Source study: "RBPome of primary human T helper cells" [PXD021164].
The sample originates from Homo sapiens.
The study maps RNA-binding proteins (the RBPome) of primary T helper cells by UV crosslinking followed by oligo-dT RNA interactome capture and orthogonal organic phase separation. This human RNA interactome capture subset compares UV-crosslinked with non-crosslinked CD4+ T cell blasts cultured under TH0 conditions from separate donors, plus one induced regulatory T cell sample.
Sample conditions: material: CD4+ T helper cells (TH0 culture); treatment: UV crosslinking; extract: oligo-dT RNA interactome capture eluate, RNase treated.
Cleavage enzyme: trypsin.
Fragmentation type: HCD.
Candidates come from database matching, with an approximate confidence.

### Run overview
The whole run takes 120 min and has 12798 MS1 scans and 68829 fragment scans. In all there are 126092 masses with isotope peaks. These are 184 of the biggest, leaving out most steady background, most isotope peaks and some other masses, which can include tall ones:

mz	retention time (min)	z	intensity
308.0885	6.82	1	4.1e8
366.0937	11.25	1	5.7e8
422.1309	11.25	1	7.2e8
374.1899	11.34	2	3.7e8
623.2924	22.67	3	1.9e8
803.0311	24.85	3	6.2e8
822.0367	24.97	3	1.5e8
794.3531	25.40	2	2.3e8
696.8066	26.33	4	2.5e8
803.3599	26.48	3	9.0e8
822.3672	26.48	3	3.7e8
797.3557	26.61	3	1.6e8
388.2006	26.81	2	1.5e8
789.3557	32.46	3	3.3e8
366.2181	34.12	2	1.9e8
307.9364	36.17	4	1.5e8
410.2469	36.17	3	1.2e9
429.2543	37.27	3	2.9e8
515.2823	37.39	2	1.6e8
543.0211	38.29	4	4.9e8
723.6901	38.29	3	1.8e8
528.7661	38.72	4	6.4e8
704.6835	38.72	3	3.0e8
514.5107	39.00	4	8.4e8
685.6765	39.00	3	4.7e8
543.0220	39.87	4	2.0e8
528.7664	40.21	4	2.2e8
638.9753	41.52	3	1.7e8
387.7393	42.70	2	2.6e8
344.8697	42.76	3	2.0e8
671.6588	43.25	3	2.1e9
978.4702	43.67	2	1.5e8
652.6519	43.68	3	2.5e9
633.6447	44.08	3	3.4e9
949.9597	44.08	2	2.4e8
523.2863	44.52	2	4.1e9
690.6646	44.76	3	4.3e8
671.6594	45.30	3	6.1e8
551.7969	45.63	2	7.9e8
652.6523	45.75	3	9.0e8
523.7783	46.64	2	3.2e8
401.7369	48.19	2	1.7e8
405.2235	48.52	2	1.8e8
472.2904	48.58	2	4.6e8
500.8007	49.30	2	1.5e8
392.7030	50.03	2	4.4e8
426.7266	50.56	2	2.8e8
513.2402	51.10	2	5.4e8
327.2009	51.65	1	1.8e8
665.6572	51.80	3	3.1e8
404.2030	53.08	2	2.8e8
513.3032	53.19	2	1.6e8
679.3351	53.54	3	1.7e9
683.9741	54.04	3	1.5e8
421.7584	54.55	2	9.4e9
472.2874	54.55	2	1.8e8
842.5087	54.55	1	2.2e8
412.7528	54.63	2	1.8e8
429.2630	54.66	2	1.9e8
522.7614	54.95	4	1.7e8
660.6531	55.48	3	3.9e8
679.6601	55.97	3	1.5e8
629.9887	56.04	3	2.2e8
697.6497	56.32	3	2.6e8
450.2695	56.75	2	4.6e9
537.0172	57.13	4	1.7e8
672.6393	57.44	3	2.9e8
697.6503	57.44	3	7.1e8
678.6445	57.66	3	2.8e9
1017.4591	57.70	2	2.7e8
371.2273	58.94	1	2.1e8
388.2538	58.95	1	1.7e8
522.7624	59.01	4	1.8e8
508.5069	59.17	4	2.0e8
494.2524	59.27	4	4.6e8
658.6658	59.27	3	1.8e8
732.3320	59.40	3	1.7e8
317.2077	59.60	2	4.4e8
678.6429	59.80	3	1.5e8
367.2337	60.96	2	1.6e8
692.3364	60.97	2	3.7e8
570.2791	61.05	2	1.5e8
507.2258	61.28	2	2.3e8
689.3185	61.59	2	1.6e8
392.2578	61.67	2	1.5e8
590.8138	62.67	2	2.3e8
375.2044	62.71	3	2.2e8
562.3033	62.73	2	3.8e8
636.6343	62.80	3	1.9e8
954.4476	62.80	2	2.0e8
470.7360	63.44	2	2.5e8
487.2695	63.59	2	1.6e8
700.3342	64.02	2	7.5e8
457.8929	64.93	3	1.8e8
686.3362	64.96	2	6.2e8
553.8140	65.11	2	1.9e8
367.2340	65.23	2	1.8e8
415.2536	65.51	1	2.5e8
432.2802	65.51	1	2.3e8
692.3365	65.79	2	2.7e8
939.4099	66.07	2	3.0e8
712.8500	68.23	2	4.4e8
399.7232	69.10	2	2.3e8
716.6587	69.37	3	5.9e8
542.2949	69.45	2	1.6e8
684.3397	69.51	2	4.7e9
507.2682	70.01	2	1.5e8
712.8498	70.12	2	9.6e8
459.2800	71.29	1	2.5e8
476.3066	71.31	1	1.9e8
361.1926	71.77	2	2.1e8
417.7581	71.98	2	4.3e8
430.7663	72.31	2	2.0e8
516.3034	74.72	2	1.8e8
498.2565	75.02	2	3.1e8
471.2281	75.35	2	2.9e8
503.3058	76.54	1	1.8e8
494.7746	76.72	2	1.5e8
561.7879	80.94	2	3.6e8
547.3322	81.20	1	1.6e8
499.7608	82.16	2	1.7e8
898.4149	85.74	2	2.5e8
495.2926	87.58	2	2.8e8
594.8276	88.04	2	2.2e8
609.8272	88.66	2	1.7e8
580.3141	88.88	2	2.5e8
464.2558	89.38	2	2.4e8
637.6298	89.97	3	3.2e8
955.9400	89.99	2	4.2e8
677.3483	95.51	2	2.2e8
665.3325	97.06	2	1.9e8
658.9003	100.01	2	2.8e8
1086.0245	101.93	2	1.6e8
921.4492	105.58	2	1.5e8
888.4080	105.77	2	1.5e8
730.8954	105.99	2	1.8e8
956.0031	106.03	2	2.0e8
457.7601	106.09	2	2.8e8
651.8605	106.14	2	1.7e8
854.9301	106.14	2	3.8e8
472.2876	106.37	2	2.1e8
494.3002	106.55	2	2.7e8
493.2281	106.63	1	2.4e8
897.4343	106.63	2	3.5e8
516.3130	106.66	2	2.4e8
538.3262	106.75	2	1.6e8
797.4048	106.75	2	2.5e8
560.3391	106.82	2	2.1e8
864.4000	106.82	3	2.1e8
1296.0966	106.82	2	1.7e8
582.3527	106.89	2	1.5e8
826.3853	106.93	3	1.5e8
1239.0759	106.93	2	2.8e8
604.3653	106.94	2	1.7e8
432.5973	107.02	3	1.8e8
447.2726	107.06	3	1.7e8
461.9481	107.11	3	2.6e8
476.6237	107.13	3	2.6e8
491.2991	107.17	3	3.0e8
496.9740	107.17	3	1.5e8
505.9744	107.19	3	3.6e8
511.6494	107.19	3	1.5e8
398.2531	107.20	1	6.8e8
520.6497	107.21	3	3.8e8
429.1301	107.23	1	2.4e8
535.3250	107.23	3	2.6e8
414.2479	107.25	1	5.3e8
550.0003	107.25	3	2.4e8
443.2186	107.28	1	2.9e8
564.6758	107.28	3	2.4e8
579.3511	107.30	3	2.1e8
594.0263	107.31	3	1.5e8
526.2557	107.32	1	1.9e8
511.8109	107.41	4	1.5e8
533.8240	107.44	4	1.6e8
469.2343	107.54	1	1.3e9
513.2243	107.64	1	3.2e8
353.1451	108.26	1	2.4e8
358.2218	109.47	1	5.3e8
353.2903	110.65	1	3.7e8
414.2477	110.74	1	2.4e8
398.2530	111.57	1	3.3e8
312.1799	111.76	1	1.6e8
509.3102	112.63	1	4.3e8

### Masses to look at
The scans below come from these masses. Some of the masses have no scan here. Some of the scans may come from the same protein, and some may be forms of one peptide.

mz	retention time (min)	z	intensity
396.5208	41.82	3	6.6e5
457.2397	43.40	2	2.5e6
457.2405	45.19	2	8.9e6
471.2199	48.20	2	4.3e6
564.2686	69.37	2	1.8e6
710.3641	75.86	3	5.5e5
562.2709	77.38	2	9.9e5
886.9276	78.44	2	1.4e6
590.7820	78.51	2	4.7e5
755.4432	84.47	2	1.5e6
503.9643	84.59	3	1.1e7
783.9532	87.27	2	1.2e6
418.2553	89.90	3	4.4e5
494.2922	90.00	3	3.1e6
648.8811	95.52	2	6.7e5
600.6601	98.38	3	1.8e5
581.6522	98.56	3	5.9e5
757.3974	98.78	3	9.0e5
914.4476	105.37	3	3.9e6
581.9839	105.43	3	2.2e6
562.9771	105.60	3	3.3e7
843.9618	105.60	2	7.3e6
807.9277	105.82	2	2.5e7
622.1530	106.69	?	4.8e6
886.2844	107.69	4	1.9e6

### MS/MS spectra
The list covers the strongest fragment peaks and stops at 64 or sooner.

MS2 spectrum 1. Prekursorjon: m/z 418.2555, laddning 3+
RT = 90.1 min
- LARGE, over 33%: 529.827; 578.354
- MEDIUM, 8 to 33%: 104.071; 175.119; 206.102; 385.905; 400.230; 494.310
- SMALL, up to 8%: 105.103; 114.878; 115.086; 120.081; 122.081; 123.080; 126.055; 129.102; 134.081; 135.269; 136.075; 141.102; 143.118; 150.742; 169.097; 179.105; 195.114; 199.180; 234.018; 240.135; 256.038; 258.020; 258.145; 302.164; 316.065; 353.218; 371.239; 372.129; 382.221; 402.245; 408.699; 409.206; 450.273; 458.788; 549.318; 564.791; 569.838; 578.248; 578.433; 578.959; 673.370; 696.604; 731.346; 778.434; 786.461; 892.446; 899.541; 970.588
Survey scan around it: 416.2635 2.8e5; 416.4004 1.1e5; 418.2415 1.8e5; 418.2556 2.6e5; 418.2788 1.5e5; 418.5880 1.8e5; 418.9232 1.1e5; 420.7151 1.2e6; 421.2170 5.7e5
Likeliest peptide: PPAALLYRPVR
Probability correct: 0.99
Assigned peaks:
578.354	y10++
529.827	y9++
385.905	y10+++
494.310	y8++
175.119	y1
240.135	int. PAA
169.097	int. PA
141.102	int. PA-CO
673.370	y5-NH3
353.218	int. PAAL
458.788	y7++
786.461	y6-NH3
371.239	y3
402.245	y6++
569.838	y10-NH3++
899.541	y7-NH3
450.273	b5
136.075	imm. Y
970.588	y8-NH3
195.114	b2

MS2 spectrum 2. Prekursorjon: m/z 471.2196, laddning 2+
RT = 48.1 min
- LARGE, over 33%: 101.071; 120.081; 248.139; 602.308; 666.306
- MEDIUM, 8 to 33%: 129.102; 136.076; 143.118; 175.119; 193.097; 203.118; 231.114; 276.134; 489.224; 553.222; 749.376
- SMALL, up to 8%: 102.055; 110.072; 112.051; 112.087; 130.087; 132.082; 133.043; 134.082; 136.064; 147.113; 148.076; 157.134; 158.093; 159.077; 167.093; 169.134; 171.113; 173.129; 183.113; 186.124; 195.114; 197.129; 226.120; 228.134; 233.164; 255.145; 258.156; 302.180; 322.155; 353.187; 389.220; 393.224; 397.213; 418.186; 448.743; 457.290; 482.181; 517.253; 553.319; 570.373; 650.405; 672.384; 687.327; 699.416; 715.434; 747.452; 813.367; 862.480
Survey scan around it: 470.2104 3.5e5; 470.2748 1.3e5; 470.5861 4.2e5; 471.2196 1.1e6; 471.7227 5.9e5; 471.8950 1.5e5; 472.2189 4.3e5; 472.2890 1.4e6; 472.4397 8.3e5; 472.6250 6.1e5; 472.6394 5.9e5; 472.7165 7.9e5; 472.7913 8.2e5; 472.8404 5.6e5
Likeliest peptide: (cam)-AFLAC(cam)M(ox)R
Probability correct: 0.85
Assigned peaks:
248.139	a2
602.308	y5-CH4SO
101.071	a1
120.081	imm. F
666.306	y5
553.222	y4
489.224	y4-CH4SO
276.134	b2
175.119	y1
749.376	y6-CH4SO
482.181	y3
418.186	y3-CH4SO
813.367	y6
112.087	imm. R-NH3
389.220	b3
133.043	imm. C(cam)
158.093	y1-NH3
258.156	y2-CH4SO
322.155	y2

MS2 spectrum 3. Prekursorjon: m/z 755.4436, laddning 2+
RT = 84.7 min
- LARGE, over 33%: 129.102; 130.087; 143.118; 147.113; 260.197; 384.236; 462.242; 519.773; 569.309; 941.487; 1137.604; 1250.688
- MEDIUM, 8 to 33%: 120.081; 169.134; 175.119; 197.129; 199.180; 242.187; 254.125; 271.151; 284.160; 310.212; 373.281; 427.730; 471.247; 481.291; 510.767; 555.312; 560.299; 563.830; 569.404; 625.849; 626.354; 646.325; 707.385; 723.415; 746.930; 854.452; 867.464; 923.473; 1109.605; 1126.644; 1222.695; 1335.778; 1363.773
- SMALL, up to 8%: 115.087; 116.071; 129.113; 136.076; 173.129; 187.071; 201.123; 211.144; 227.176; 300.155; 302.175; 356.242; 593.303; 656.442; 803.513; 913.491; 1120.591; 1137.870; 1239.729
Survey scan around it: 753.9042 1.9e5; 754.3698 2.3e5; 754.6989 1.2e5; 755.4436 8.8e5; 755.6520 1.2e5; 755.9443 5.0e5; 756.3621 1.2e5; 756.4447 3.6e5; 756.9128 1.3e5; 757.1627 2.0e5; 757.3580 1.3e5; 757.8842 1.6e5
Likeliest peptide: NRLPPEFSPVIIK
Probability correct: 0.99
Assigned peaks:
260.197	y2
147.113	y1
129.102	y1-H2O
1137.604	b10
1250.688	b11
519.773	b9++
941.487	b8
569.309	b10++
462.242	b8-H2O++
384.236	b3
130.087	y1-NH3
373.281	y3
197.129	int. PV
510.767	b9-H2O++
1222.695	a11
271.151	b2
471.247	b8++
1363.773	b12
169.134	int. PV-CO
707.385	b6
1109.605	a10
923.473	b8-H2O
120.081	imm. F
854.452	b7
254.125	b2-NH3
626.354	b11++ isotope
1126.644	y10
746.930	prec-NH3++
625.849	b11++
569.404	y5
310.212	int. PVI
1335.778	a12
242.187	y2-H2O
199.180	int. II-CO
555.312	y10-NH3++
563.830	y10++
427.730	b7++
284.160	int. SPV
560.299	b10-H2O++
481.291	b4
227.176	int. II
356.242	a3
913.491	a8
656.442	y6
1239.729	y11
1120.591	b10-NH3
129.113	imm. R
211.144	int. LP

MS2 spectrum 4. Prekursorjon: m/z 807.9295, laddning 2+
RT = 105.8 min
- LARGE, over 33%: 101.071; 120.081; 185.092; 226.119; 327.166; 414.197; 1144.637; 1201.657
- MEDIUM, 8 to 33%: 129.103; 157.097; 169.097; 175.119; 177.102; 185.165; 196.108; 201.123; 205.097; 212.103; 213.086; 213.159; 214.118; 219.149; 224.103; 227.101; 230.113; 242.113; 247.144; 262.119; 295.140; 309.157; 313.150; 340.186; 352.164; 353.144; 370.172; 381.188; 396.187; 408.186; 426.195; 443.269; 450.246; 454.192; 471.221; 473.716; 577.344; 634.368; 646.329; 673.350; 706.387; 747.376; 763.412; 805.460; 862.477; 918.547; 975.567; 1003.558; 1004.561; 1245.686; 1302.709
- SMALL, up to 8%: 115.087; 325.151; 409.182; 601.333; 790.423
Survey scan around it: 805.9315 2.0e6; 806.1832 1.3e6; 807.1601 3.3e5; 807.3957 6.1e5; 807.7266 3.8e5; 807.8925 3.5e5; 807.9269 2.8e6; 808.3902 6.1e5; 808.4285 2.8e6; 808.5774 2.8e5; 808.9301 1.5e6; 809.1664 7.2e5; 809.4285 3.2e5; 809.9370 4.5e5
Likeliest peptide: unknown

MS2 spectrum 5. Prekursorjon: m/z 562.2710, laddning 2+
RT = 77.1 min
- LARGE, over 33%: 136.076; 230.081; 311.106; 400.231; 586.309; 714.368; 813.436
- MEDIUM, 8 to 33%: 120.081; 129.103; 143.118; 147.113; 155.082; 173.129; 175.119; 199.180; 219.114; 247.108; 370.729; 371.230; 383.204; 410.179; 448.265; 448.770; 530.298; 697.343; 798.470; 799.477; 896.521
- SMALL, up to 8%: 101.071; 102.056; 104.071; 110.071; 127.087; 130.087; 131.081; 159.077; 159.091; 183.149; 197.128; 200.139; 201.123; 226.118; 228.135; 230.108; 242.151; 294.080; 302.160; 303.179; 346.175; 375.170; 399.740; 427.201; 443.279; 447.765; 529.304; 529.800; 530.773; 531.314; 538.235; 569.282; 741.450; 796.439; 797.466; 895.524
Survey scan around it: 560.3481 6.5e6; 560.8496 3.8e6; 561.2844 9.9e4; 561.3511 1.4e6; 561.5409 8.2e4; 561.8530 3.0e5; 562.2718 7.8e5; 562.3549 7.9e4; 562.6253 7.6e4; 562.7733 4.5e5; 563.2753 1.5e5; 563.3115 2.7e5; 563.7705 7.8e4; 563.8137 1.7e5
Likeliest peptide: YM(ox)VQWPGAR
Probability correct: 0.99
Assigned peaks:
813.436	y7
400.231	y4
136.076	imm. Y
311.106	b2
714.368	y6
586.309	y5
175.119	y1
247.108	b2-CH4SO
383.204	y4-NH3
155.082	int. PG
410.179	b3
697.343	y6-NH3
228.135	int. VQ
346.175	b3-CH4SO
569.282	y5-NH3
159.091	imm. W
538.235	b4
303.179	y3
226.118	int. PGA
101.071	imm. Q
200.139	int. VQ-CO
127.087	int. PG-CO
375.170	int. M(ox)VQ

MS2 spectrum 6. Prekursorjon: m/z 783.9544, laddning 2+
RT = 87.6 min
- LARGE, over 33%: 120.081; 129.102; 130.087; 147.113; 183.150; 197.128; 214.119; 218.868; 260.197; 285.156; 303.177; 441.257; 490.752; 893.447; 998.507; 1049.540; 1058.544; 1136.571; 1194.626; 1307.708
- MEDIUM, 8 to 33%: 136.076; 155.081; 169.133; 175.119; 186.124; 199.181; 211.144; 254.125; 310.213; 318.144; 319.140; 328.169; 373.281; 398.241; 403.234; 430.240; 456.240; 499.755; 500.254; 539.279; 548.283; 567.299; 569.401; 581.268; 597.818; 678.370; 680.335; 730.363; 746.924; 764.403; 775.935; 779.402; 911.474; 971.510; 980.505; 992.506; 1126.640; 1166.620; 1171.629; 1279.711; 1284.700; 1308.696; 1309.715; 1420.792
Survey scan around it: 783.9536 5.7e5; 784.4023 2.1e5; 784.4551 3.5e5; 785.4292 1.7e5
Likeliest peptide: not identified

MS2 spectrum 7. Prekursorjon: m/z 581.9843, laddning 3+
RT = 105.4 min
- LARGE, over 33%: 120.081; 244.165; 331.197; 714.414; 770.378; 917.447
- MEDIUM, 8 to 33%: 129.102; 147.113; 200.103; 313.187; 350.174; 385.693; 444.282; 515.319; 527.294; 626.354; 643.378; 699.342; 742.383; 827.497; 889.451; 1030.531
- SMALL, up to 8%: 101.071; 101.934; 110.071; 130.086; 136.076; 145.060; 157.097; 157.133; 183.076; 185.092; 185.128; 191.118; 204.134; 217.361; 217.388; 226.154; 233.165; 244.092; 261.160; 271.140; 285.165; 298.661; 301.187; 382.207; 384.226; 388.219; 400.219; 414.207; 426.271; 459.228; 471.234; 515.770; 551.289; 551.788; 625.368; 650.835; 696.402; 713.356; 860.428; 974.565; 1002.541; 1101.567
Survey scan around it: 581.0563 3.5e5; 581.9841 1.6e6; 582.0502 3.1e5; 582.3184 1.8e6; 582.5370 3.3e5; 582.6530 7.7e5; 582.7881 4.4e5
Likeliest peptide: RQELD(cam)AFLAQALSPK
Probability correct: 0.70
Assigned peaks:
120.081	imm. F
917.447	b7
770.378	b6
714.414	y7
331.197	y3
244.165	y2
699.342	b5
643.378	y6
827.497	y8
515.319	y5
200.103	int. AQ
350.174	b5++
313.187	y3-H2O
889.451	a7
147.113	y1
527.294	b4
385.693	b6++
742.383	b13-NH3++
444.282	y4
129.102	y1-H2O
626.354	y6-NH3
1030.531	b8
515.770	b8++
271.140	int. AQA
226.154	y2-H2O
101.071	imm. Q
459.228	b7++
185.128	int. LA
233.165	int. FL-CO
974.565	y9
157.133	int. LA-CO
650.835	b11++
130.086	y1-NH3
1101.567	b9
261.160	int. FL
1002.541	a8
414.207	b3
384.226	int. LAQA
551.788	b9++ isotope
551.289	b9++
285.165	b2
625.368	y6-H2O
400.219	int. QALS
426.271	y4-H2O
696.402	y7-H2O
185.092	int. SP
244.092	int. D(cam)A
157.097	y3-H2O++

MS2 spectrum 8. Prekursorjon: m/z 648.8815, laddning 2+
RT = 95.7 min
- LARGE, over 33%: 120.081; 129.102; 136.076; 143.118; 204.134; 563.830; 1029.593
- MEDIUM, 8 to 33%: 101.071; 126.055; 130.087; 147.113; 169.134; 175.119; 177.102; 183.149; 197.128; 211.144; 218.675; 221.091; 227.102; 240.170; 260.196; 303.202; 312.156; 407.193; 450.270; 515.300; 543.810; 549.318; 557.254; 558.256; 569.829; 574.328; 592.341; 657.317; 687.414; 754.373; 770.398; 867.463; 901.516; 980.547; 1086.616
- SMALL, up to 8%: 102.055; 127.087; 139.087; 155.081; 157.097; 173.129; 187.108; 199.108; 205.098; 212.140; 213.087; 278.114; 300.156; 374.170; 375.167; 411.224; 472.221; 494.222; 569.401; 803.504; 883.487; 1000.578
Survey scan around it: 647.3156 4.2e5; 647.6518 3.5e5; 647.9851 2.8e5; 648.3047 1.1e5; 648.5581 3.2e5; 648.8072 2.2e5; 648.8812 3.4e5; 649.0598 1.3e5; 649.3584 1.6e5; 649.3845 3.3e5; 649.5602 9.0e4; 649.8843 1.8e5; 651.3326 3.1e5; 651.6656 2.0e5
Likeliest peptide: LPPE(cam)FSPVIIK
Probability correct: 0.40
Other contenders: (cam)-LPPEFSPVIIK - 0.35
Assigned peaks, taking the likeliest candidate:
120.081	imm. F
129.102	y1-H2O
592.341	y10++
147.113	y1
183.149	a2
1086.616	y9
130.087	y1-NH3
260.196	y2
543.810	y9++
211.144	b2
569.401	y5
803.504	y7

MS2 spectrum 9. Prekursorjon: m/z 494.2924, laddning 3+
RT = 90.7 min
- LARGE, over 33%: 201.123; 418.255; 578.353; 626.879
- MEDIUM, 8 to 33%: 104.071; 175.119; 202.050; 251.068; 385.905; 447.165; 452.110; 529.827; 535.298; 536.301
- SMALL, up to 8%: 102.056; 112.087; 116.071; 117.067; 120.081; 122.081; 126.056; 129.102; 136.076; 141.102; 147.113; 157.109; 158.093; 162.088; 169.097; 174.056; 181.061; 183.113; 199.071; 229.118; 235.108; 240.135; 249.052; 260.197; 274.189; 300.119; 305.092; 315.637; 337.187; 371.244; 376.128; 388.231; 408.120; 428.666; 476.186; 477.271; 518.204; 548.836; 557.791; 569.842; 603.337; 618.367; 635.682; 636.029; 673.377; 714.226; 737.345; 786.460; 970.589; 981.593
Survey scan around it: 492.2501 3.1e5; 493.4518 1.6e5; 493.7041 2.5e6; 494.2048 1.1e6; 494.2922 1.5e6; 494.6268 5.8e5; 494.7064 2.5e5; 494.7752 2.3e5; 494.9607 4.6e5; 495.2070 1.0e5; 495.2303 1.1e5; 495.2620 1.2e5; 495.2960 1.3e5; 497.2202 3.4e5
Relative to scan 1, the neutral mass is about 228.11 Da heavier. The peaks in common include scan 1's y1, y3, y9++, y10++ and y10+++.
Likeliest peptide: DLPPAALLYRPVR
Probability correct: 0.99
Assigned peaks:
578.353	y10++
201.123	a2
626.879	y11++
418.255	y11+++
385.905	y10+++
175.119	y1
529.827	y9++
229.118	b2
141.102	int. PA-CO
618.367	y11-NH3++
240.135	int. PAA
169.097	int. PA
569.842	y10-NH3++
112.087	imm. R-NH3
371.244	y3
158.093	y1-NH3
786.460	y6-NH3
136.076	imm. Y
337.187	int. PPAA
673.377	y5-NH3
157.109	y1-H2O
274.189	y2
970.589	y8-NH3

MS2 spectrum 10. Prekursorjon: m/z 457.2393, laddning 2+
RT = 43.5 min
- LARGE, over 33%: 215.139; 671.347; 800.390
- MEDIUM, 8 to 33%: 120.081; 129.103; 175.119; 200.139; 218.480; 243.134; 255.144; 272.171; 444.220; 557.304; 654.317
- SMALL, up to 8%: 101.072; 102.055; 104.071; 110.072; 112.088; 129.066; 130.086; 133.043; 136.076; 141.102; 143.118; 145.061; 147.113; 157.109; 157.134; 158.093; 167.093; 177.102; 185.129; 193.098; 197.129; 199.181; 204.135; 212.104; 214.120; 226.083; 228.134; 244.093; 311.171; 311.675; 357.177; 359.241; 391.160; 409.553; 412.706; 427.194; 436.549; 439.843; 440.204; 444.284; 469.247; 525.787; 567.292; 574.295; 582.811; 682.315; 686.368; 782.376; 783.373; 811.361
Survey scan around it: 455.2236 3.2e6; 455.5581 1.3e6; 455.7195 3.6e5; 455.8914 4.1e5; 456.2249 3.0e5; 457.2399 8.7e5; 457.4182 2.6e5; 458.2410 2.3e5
Likeliest peptide: IENLD(cam)PR
Probability correct: 0.90
Assigned peaks:
671.347	y5
215.139	a2
800.390	y6
272.171	y2
243.134	b2
444.220	y3
557.304	y4
175.119	y1
255.144	y2-NH3
200.139	int. NL-CO
654.317	y5-NH3
427.194	y3-NH3
228.134	int. NL
102.055	imm. E
357.177	b3
782.376	y6-H2O
112.088	imm. R-NH3
158.093	y1-NH3
244.093	int. EN
226.083	int. EN-H2O
157.109	y1-H2O

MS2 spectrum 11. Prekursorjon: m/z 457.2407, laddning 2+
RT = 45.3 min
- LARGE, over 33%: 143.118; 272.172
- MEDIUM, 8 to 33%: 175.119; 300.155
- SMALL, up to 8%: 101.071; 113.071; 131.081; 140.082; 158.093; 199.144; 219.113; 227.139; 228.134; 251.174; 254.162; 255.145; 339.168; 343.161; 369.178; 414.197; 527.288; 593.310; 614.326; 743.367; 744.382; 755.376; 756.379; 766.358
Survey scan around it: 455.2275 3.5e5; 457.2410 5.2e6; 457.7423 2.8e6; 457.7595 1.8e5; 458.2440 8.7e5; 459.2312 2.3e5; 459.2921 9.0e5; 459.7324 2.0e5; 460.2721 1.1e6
Likeliest peptide: (cam)-IENLDPR
Probability correct: 0.90
Assigned peaks:
272.172	y2
143.118	a1
175.119	y1
300.155	b2
614.326	y5
414.197	b3
743.367	y6
255.145	y2-NH3
158.093	y1-NH3
254.162	y2-H2O
228.134	int. NL
343.161	int. NLD

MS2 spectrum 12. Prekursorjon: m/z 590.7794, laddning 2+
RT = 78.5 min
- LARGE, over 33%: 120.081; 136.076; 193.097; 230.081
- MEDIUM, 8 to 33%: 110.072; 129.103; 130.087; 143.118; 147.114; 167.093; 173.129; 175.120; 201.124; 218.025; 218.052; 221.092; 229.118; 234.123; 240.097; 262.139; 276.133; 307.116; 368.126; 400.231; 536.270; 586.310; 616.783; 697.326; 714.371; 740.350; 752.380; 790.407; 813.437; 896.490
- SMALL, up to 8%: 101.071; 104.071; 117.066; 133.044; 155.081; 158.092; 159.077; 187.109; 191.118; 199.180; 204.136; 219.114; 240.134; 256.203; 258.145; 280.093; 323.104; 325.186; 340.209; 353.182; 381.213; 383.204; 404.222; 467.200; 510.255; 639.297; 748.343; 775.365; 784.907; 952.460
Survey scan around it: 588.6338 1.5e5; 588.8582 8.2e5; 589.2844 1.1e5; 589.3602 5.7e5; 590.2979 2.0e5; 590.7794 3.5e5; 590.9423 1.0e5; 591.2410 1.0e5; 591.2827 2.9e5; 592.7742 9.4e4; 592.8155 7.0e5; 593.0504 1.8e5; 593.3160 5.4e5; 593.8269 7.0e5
Compared with scan 5, the neutral mass is about 57.02 Da heavier. Recurring here: scan 5's y1, y4, y5, y6 and y7. Moved by the same mass: that scan's b2 to 368.126, b3 to 467.200.
Likeliest peptide: (cam)-YM(ox)VQWPGAR
Probability correct: 0.90
Assigned peaks:
193.097	a1
136.076	imm. Y
813.437	y7
400.231	y4
714.371	y6
175.120	y1
586.310	y5
368.126	b2
221.092	b1
467.200	b3
383.204	y4-NH3
158.092	y1-NH3
101.071	imm. Q

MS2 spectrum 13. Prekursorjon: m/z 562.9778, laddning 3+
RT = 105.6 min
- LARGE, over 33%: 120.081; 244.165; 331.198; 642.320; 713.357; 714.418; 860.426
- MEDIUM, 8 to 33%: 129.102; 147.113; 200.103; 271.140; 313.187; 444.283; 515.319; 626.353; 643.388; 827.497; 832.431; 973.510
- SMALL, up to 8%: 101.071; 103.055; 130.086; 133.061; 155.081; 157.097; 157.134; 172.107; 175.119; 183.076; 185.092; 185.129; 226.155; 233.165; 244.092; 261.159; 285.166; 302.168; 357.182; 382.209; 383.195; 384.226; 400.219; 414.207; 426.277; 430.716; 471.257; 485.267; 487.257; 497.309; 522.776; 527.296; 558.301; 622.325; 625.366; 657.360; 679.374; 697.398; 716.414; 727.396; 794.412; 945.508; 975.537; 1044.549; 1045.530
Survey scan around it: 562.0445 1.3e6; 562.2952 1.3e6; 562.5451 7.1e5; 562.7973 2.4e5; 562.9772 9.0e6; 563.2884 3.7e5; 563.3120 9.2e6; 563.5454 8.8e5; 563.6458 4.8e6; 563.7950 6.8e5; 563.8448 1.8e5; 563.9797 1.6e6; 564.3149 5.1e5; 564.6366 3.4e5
Likeliest peptide: RQELDAFLAQALSPK
Probability correct: 0.99
Assigned peaks:
120.081	imm. F
860.426	b7
713.357	b6
714.418	y7
331.198	y3
244.165	y2
642.320	b5
515.319	y5
832.431	a7
827.497	y8
200.103	int. AQ
313.187	y3-H2O
973.510	b8
147.113	y1
626.353	y6-NH3
444.283	y4
271.140	int. AQA
129.102	y1-H2O
1044.549	b9
226.155	y2-H2O
430.716	b7++
185.129	int. LA
157.134	int. LA-CO
233.165	int. FL-CO
622.325	b11++
487.257	b8++
130.086	y1-NH3
414.207	b3
101.071	imm. Q
357.182	b6++
522.776	b9++
384.226	int. LAQA
527.296	b4
625.366	y6-H2O
185.092	int. SP
157.097	y3-H2O++
400.219	int. QALS
261.159	int. FL
285.166	b2
497.309	y5-H2O
172.107	int. AQ-CO

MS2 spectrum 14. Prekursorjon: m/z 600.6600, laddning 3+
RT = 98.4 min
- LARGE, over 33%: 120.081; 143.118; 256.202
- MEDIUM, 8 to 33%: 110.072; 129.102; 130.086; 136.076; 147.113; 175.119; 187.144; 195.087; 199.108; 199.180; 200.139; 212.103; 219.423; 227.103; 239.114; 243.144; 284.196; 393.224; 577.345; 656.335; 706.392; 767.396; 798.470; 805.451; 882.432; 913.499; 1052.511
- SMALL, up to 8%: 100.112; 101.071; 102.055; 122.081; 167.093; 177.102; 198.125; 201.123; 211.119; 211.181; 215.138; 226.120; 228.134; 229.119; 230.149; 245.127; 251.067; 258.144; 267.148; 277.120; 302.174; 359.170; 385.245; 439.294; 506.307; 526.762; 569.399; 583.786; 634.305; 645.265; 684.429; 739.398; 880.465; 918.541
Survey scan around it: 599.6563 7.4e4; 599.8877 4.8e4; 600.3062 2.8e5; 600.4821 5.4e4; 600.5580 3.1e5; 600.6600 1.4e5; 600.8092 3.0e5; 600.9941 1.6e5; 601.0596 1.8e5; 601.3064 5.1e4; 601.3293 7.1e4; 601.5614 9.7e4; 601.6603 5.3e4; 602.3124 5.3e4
Likeliest peptide: (cam)-GKSPQTPELVEALAFR
Probability correct: 0.70
Assigned peaks:
120.081	imm. F
706.392	y6
577.345	y5
175.119	y1
805.451	y7
882.432	b8
243.144	b2
656.335	b6
393.224	y3
226.120	b2-NH3
506.307	y4
918.541	y8
101.071	imm. Q
102.055	imm. E

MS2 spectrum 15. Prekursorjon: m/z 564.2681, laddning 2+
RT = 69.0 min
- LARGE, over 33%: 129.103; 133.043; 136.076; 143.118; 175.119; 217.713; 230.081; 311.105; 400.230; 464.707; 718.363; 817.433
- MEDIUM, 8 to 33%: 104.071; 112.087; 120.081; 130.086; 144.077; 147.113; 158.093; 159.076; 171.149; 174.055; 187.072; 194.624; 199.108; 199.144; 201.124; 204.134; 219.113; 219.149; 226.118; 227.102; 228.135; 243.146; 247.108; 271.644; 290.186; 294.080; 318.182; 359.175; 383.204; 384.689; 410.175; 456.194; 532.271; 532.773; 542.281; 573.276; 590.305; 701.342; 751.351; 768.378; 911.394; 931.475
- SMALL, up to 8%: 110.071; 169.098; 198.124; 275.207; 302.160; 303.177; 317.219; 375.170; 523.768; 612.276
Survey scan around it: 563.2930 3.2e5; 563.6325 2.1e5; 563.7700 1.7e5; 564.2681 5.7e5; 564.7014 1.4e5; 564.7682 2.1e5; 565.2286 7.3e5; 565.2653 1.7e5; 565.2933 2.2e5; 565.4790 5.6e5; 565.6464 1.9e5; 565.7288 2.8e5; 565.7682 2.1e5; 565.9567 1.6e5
Against scan 5, the neutral mass is about 3.99 Da heavier. Shared peaks include that scan's b2, b3, y1, y3 and y4. Moved by the same mass: scan 5's y5 to 590.305, y6 to 718.363, y7 to 817.433.
Likeliest peptide: YM(ox)VQW(kyn)PGAR
Probability correct: 0.90
Assigned peaks:
817.433	y7
136.076	imm. Y
400.230	y4
311.105	b2
175.119	y1
718.363	y6
247.108	b2-CH4SO
590.305	y5
573.276	y5-NH3
112.087	imm. R-NH3
532.773	prec-CH4SO++ isotope
383.204	y4-NH3
410.175	b3
532.271	prec-CH4SO++
158.093	y1-NH3
701.342	y6-NH3
226.118	int. PGA
375.170	int. M(ox)VQ
303.177	y3

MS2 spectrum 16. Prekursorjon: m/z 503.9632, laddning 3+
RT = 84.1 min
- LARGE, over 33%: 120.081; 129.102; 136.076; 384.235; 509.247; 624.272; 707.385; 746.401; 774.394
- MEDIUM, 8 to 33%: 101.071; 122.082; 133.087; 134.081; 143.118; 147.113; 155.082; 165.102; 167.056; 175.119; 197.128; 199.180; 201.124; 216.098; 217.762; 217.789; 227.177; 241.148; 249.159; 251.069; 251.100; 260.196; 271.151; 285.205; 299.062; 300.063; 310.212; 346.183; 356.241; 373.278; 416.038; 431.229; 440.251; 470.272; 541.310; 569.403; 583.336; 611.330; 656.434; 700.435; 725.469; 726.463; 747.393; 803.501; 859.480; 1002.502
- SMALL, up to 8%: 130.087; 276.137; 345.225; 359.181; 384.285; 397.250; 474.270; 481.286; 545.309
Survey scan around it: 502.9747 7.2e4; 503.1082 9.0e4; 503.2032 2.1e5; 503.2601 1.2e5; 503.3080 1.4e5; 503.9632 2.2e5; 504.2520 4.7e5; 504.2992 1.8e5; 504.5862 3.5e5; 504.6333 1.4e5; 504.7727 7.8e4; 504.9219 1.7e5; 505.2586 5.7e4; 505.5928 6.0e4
Same neutral mass as scan 3, at another charge. The peaks in common include that scan's b3, b4, b6, y1, y2, y3, y5 and y6.
Likeliest peptide: NRLPPEFSPVIIK
Probability correct: 0.99
Assigned peaks:
120.081	imm. F
384.235	b3
129.102	y1-H2O
707.385	b6
241.148	b4++
569.403	y5
147.113	y1
271.151	b2
656.434	y6
285.205	y5++
310.212	int. PVI
260.196	y2
803.501	y7
356.241	a3
373.278	y3
431.229	int. FSPV
130.087	y1-NH3
481.286	b4

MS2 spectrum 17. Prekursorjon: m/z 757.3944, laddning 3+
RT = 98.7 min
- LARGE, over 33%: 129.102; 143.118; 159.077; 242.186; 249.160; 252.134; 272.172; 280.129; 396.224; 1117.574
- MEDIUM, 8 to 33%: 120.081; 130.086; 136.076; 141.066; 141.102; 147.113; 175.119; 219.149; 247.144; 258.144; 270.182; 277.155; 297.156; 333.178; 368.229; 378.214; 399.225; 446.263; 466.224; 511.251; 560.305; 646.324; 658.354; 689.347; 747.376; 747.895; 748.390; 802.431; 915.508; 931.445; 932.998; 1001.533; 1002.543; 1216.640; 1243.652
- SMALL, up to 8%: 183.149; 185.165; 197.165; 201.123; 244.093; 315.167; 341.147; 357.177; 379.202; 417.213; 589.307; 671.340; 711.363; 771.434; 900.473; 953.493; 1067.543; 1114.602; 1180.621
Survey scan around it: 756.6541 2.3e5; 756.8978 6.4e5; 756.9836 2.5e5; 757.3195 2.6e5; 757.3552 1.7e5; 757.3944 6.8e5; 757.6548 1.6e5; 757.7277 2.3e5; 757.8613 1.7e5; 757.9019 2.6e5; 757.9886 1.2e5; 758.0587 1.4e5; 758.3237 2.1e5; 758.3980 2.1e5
Likeliest peptide: LYEPDQLQELKIENLD(cam)PR
Probability correct: 0.30
Assigned peaks:
272.172	y2
249.160	a2
136.076	imm. Y
932.998	y15++
277.155	b2
175.119	y1
671.340	y5

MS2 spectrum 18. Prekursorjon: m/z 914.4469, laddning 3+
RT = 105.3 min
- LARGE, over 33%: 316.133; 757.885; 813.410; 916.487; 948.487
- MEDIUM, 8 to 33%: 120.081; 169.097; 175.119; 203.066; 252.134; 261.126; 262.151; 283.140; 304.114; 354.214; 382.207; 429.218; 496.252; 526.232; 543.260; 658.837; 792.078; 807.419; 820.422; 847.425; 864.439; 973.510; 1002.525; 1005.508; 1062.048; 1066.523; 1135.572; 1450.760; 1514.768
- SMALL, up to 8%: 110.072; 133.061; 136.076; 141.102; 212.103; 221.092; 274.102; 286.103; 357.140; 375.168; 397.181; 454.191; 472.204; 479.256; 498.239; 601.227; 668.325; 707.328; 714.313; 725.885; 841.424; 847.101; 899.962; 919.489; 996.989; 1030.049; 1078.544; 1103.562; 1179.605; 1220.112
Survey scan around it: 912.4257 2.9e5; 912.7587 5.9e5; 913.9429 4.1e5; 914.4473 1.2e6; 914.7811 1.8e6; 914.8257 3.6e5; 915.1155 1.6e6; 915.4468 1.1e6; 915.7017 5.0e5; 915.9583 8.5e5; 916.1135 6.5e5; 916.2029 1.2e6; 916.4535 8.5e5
Likeliest peptide: SDTPAM(ox)LNPANVPTHLM(ox)VLC(cam)C(cam)VLR
Probability correct: 0.99
Assigned peaks:
948.487	y16++
316.133	int. PAM(ox)
916.487	y16-CH4SO++
757.885	y12++
813.410	y21+++
1514.768	y12
1005.508	y17++
543.260	int. PAM(ox)LN
283.140	int. NPA
1450.760	y12-CH4SO
169.097	int. PA
382.207	int. PANV
429.218	int. PAM(ox)L
973.510	y17-CH4SO++
1062.048	y18++
175.119	y1
203.066	b2
807.419	y13++
820.422	y6
304.114	b3
1066.523	y8
864.439	y14++
261.126	int. M(ox)L
1135.572	y19++
658.837	y10++
1002.525	y8-CH4SO
707.328	y5
725.885	y12-CH4SO++
141.102	int. PA-CO
899.962	y15++
919.489	y7
1103.562	y19-CH4SO++
1179.605	y9
110.072	imm. H
1030.049	y18-CH4SO++
454.191	b5-H2O
714.313	b7-H2O
472.204	b5
212.103	int. NP
668.325	b7-CH4SO
375.168	int. M(ox)LN
397.181	int. NPAN
601.227	b6-H2O
996.989	y17-NH3++
286.103	b3-H2O

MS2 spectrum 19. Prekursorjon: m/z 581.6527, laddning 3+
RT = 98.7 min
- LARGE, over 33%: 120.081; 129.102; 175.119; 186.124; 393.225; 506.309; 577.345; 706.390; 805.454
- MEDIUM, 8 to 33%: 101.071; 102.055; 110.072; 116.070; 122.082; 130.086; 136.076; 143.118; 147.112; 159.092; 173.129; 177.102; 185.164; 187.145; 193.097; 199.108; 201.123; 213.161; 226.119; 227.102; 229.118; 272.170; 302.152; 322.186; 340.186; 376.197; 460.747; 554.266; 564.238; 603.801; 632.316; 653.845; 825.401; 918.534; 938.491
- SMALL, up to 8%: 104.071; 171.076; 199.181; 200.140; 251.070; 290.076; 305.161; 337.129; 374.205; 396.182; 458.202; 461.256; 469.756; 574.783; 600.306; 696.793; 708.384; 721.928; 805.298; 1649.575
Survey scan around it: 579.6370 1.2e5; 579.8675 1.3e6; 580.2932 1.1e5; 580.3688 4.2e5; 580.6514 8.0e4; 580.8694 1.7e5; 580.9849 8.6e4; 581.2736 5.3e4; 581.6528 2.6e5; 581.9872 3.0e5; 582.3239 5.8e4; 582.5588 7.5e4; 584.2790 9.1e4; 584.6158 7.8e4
Likeliest peptide: GKSPQTPELVEALAFR
Probability correct: 0.99
Assigned peaks:
706.390	y6
577.345	y5
120.081	imm. F
393.225	y3
506.309	y4
186.124	b2
175.119	y1
805.454	y7
227.102	int. PE
938.491	b9
201.123	int. VE-CO
340.186	int. PEL
825.401	b8
322.186	y2
185.164	int. LV-CO
918.534	y8
102.055	imm. E
226.119	int. PQ
229.118	int. VE
101.071	imm. Q
460.747	b9-H2O++
199.108	int. TP
213.161	int. LV
376.197	y3-NH3
305.161	y2-NH3
469.756	b9++

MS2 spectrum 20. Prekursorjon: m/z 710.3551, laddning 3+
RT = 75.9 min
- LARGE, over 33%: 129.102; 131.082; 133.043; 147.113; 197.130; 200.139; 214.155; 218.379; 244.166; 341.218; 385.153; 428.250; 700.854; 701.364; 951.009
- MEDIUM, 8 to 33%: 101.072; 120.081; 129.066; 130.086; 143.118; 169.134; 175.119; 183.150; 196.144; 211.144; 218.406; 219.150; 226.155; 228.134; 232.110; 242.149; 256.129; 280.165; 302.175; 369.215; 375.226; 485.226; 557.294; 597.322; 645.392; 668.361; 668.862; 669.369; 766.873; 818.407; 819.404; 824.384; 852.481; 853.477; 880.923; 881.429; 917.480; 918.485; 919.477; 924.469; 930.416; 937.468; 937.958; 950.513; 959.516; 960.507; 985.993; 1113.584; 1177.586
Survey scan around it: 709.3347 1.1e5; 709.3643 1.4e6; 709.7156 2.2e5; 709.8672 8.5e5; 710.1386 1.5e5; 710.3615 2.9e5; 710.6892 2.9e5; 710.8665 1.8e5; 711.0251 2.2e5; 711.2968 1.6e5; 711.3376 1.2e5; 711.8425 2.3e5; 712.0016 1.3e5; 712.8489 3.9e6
Likeliest peptide: (cam)-TPLIDLC(cam)DGQADQAAKVEK
Probability correct: 0.80
Assigned peaks:
129.102	y1-H2O
341.218	a3
133.043	imm. C(cam)
428.250	int. AKVE
131.082	a1
147.113	y1
824.384	y15++
256.129	b2
597.322	b5
881.429	y16++ isotope
959.516	y9
985.993	y18++
101.072	imm. Q
228.134	a2
375.226	y3
880.923	y16++
130.086	y1-NH3
369.215	b3
937.468	y17++
645.392	y6
766.873	y14++

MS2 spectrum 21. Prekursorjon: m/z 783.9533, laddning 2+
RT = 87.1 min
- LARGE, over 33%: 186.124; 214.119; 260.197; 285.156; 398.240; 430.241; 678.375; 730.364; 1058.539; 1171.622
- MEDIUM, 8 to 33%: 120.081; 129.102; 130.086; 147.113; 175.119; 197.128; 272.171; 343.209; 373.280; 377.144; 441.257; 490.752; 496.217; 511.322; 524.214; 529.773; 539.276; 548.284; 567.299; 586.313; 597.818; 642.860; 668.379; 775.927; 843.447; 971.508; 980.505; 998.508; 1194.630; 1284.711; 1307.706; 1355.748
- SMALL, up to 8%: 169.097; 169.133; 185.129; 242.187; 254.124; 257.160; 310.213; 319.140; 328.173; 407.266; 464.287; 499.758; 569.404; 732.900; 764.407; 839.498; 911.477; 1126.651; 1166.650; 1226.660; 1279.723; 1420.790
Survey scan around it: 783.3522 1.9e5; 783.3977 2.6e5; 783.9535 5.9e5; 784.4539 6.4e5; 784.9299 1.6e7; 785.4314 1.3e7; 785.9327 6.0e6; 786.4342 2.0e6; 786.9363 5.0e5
Likeliest peptide: (cam)-NRLPPEFSPVIIK
Probability correct: 0.30
Assigned peaks:
260.197	y2
147.113	y1
129.102	y1-H2O
120.081	imm. F
1194.630	b10
490.752	b8-H2O++
1307.706	b11
998.508	b8
441.257	b3
130.086	y1-NH3
548.284	b9++
539.276	b9-H2O++
373.280	y3
597.818	b10++
980.505	b8-H2O
1126.651	y10
1279.723	a11
764.407	b6
242.187	y2-H2O
1420.790	b12
328.173	b2
499.758	b8++
569.404	y5
911.477	b7
310.213	int. PVI

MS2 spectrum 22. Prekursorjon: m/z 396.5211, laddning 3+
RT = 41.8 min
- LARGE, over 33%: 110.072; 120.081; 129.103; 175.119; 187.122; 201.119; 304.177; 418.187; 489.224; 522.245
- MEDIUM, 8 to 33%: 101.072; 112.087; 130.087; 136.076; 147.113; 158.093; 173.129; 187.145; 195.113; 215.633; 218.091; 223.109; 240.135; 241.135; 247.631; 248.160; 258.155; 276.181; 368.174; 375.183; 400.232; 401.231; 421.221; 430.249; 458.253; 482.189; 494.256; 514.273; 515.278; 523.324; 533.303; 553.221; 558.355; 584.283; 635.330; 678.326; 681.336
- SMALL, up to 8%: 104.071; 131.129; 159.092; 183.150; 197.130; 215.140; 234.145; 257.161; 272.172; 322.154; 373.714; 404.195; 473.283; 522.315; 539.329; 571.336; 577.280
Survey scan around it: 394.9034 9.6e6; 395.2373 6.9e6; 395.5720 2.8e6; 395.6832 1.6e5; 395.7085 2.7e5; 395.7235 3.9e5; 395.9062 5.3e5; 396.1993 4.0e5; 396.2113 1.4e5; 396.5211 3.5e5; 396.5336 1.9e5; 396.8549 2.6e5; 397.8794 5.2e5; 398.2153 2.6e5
Against scan 2, the neutral mass is about 246.12 Da heavier. Recurring here: scan 2's y1, y2, y3 and y4. Moved by the same mass: scan 2's b2 to 522.245 (b4 here), b3 to 635.330 (b5 here).
Likeliest peptide: M(ox)RAFLAC(cam)M(ox)R
Probability correct: 0.99
Assigned peaks:
175.119	y1
522.245	b4
489.224	y4-CH4SO
418.187	y3-CH4SO
120.081	imm. F
553.221	y4
635.330	b5
482.189	y3
158.093	y1-NH3
494.256	a4
458.253	b4-CH4SO
258.155	y2-CH4SO
112.087	imm. R-NH3
375.183	b3
322.154	y2
571.336	b5-CH4SO

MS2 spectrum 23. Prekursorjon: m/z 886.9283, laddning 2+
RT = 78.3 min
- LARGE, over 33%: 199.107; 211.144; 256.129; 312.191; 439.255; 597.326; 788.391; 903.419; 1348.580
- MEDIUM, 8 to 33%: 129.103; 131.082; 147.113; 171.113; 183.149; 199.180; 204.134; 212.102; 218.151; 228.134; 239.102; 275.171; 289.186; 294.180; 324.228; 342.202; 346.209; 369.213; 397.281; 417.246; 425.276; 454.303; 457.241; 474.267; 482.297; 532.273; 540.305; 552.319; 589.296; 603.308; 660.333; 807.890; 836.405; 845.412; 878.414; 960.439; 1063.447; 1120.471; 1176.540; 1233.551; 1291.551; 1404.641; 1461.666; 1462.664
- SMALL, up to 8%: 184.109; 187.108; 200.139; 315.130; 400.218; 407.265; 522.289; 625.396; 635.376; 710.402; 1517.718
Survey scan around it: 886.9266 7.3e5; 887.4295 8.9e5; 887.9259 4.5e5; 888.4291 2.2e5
Likeliest peptide: TPLIDLC(cam)DGQAD(cam)QAAK
Probability correct: 0.35
Other contenders: TPLIDLC(cam)D(cam)GQADQAAK - 0.35
Assigned peaks, taking the likeliest candidate:
312.191	b3
211.144	int. PL
1348.580	y12
439.255	int. PLID
788.391	y7
199.107	b2
171.113	a2
129.103	y1-H2O
540.305	b5
183.149	int. PL-CO
845.412	y8
1120.471	y10
425.276	b4
960.439	y9
417.246	y4
1233.551	y11
324.228	int. PLI
660.333	y6
397.281	a4
342.202	int. LID
1462.664	y13 isotope
878.414	prec-NH3++
294.180	b3-H2O
218.151	y2
1461.666	y13
589.296	y5
147.113	y1
289.186	y3
836.405	y15++
200.139	y2-H2O
635.376	b6-H2O
400.218	y4-NH3
522.289	b5-H2O
407.265	b4-H2O

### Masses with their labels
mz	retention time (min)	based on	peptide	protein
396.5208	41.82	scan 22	M(ox)RAFLAC(cam)M(ox)R	FAM120A
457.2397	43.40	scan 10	IENLD(cam)PR	FAM120A
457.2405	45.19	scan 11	(cam)-IENLDPR	FAM120A
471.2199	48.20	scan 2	(cam)-AFLAC(cam)M(ox)R	FAM120A
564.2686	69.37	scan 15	YM(ox)VQW(kyn)PGAR	FAM120A
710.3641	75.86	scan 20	(cam)-TPLIDLC(cam)DGQADQAAKVEK (uncertain)	FAM120A, if the peptide is right
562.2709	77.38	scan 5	YM(ox)VQWPGAR	FAM120A
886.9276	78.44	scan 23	TPLIDLC(cam)DGQAD(cam)QAAK (only a guess)	FAM120A, if the peptide is right
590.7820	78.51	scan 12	(cam)-YM(ox)VQWPGAR	FAM120A
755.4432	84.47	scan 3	NRLPPEFSPVIIK	FAM120A
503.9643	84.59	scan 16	NRLPPEFSPVIIK	FAM120A
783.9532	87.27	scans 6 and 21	(cam)-NRLPPEFSPVIIK (only a guess)	FAM120A, if the peptide is right
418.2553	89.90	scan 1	PPAALLYRPVR	FAM120A
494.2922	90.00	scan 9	DLPPAALLYRPVR	FAM120A
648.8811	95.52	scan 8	LPPE(cam)FSPVIIK (only a guess)	FAM120A, if the peptide is right
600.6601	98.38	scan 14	(cam)-GKSPQTPELVEALAFR (uncertain)	FAM120A, if the peptide is right
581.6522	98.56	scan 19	GKSPQTPELVEALAFR	FAM120A
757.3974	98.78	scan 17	LYEPDQLQELKIENLD(cam)PR (only a guess)	FAM120A, if the peptide is right
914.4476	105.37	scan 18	SDTPAM(ox)LNPANVPTHLM(ox)VLC(cam)C(cam)VLR	FAM120A
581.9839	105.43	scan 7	RQELD(cam)AFLAQALSPK (uncertain)	FAM120A, if the peptide is right
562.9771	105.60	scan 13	RQELDAFLAQALSPK	FAM120A
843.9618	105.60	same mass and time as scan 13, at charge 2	RQELDAFLAQALSPK	FAM120A
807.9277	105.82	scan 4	unassigned	-
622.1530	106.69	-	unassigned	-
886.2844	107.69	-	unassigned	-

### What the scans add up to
- Scans 1, 2, 3, 5, 9, 10, 11, 12, 13, 15, 16, 18, 19 and 22: 10 peptides of Constitutive coactivator of PPAR-gamma-like protein 1 (FAM120A, Q9NZB2). These scans cover residues 594-606, 631-643, 650-665, 688-729, 733-747 and 759-765 of its 1118 residues. Scans 7, 8, 14, 17, 20, 21 and 23 may belong here too.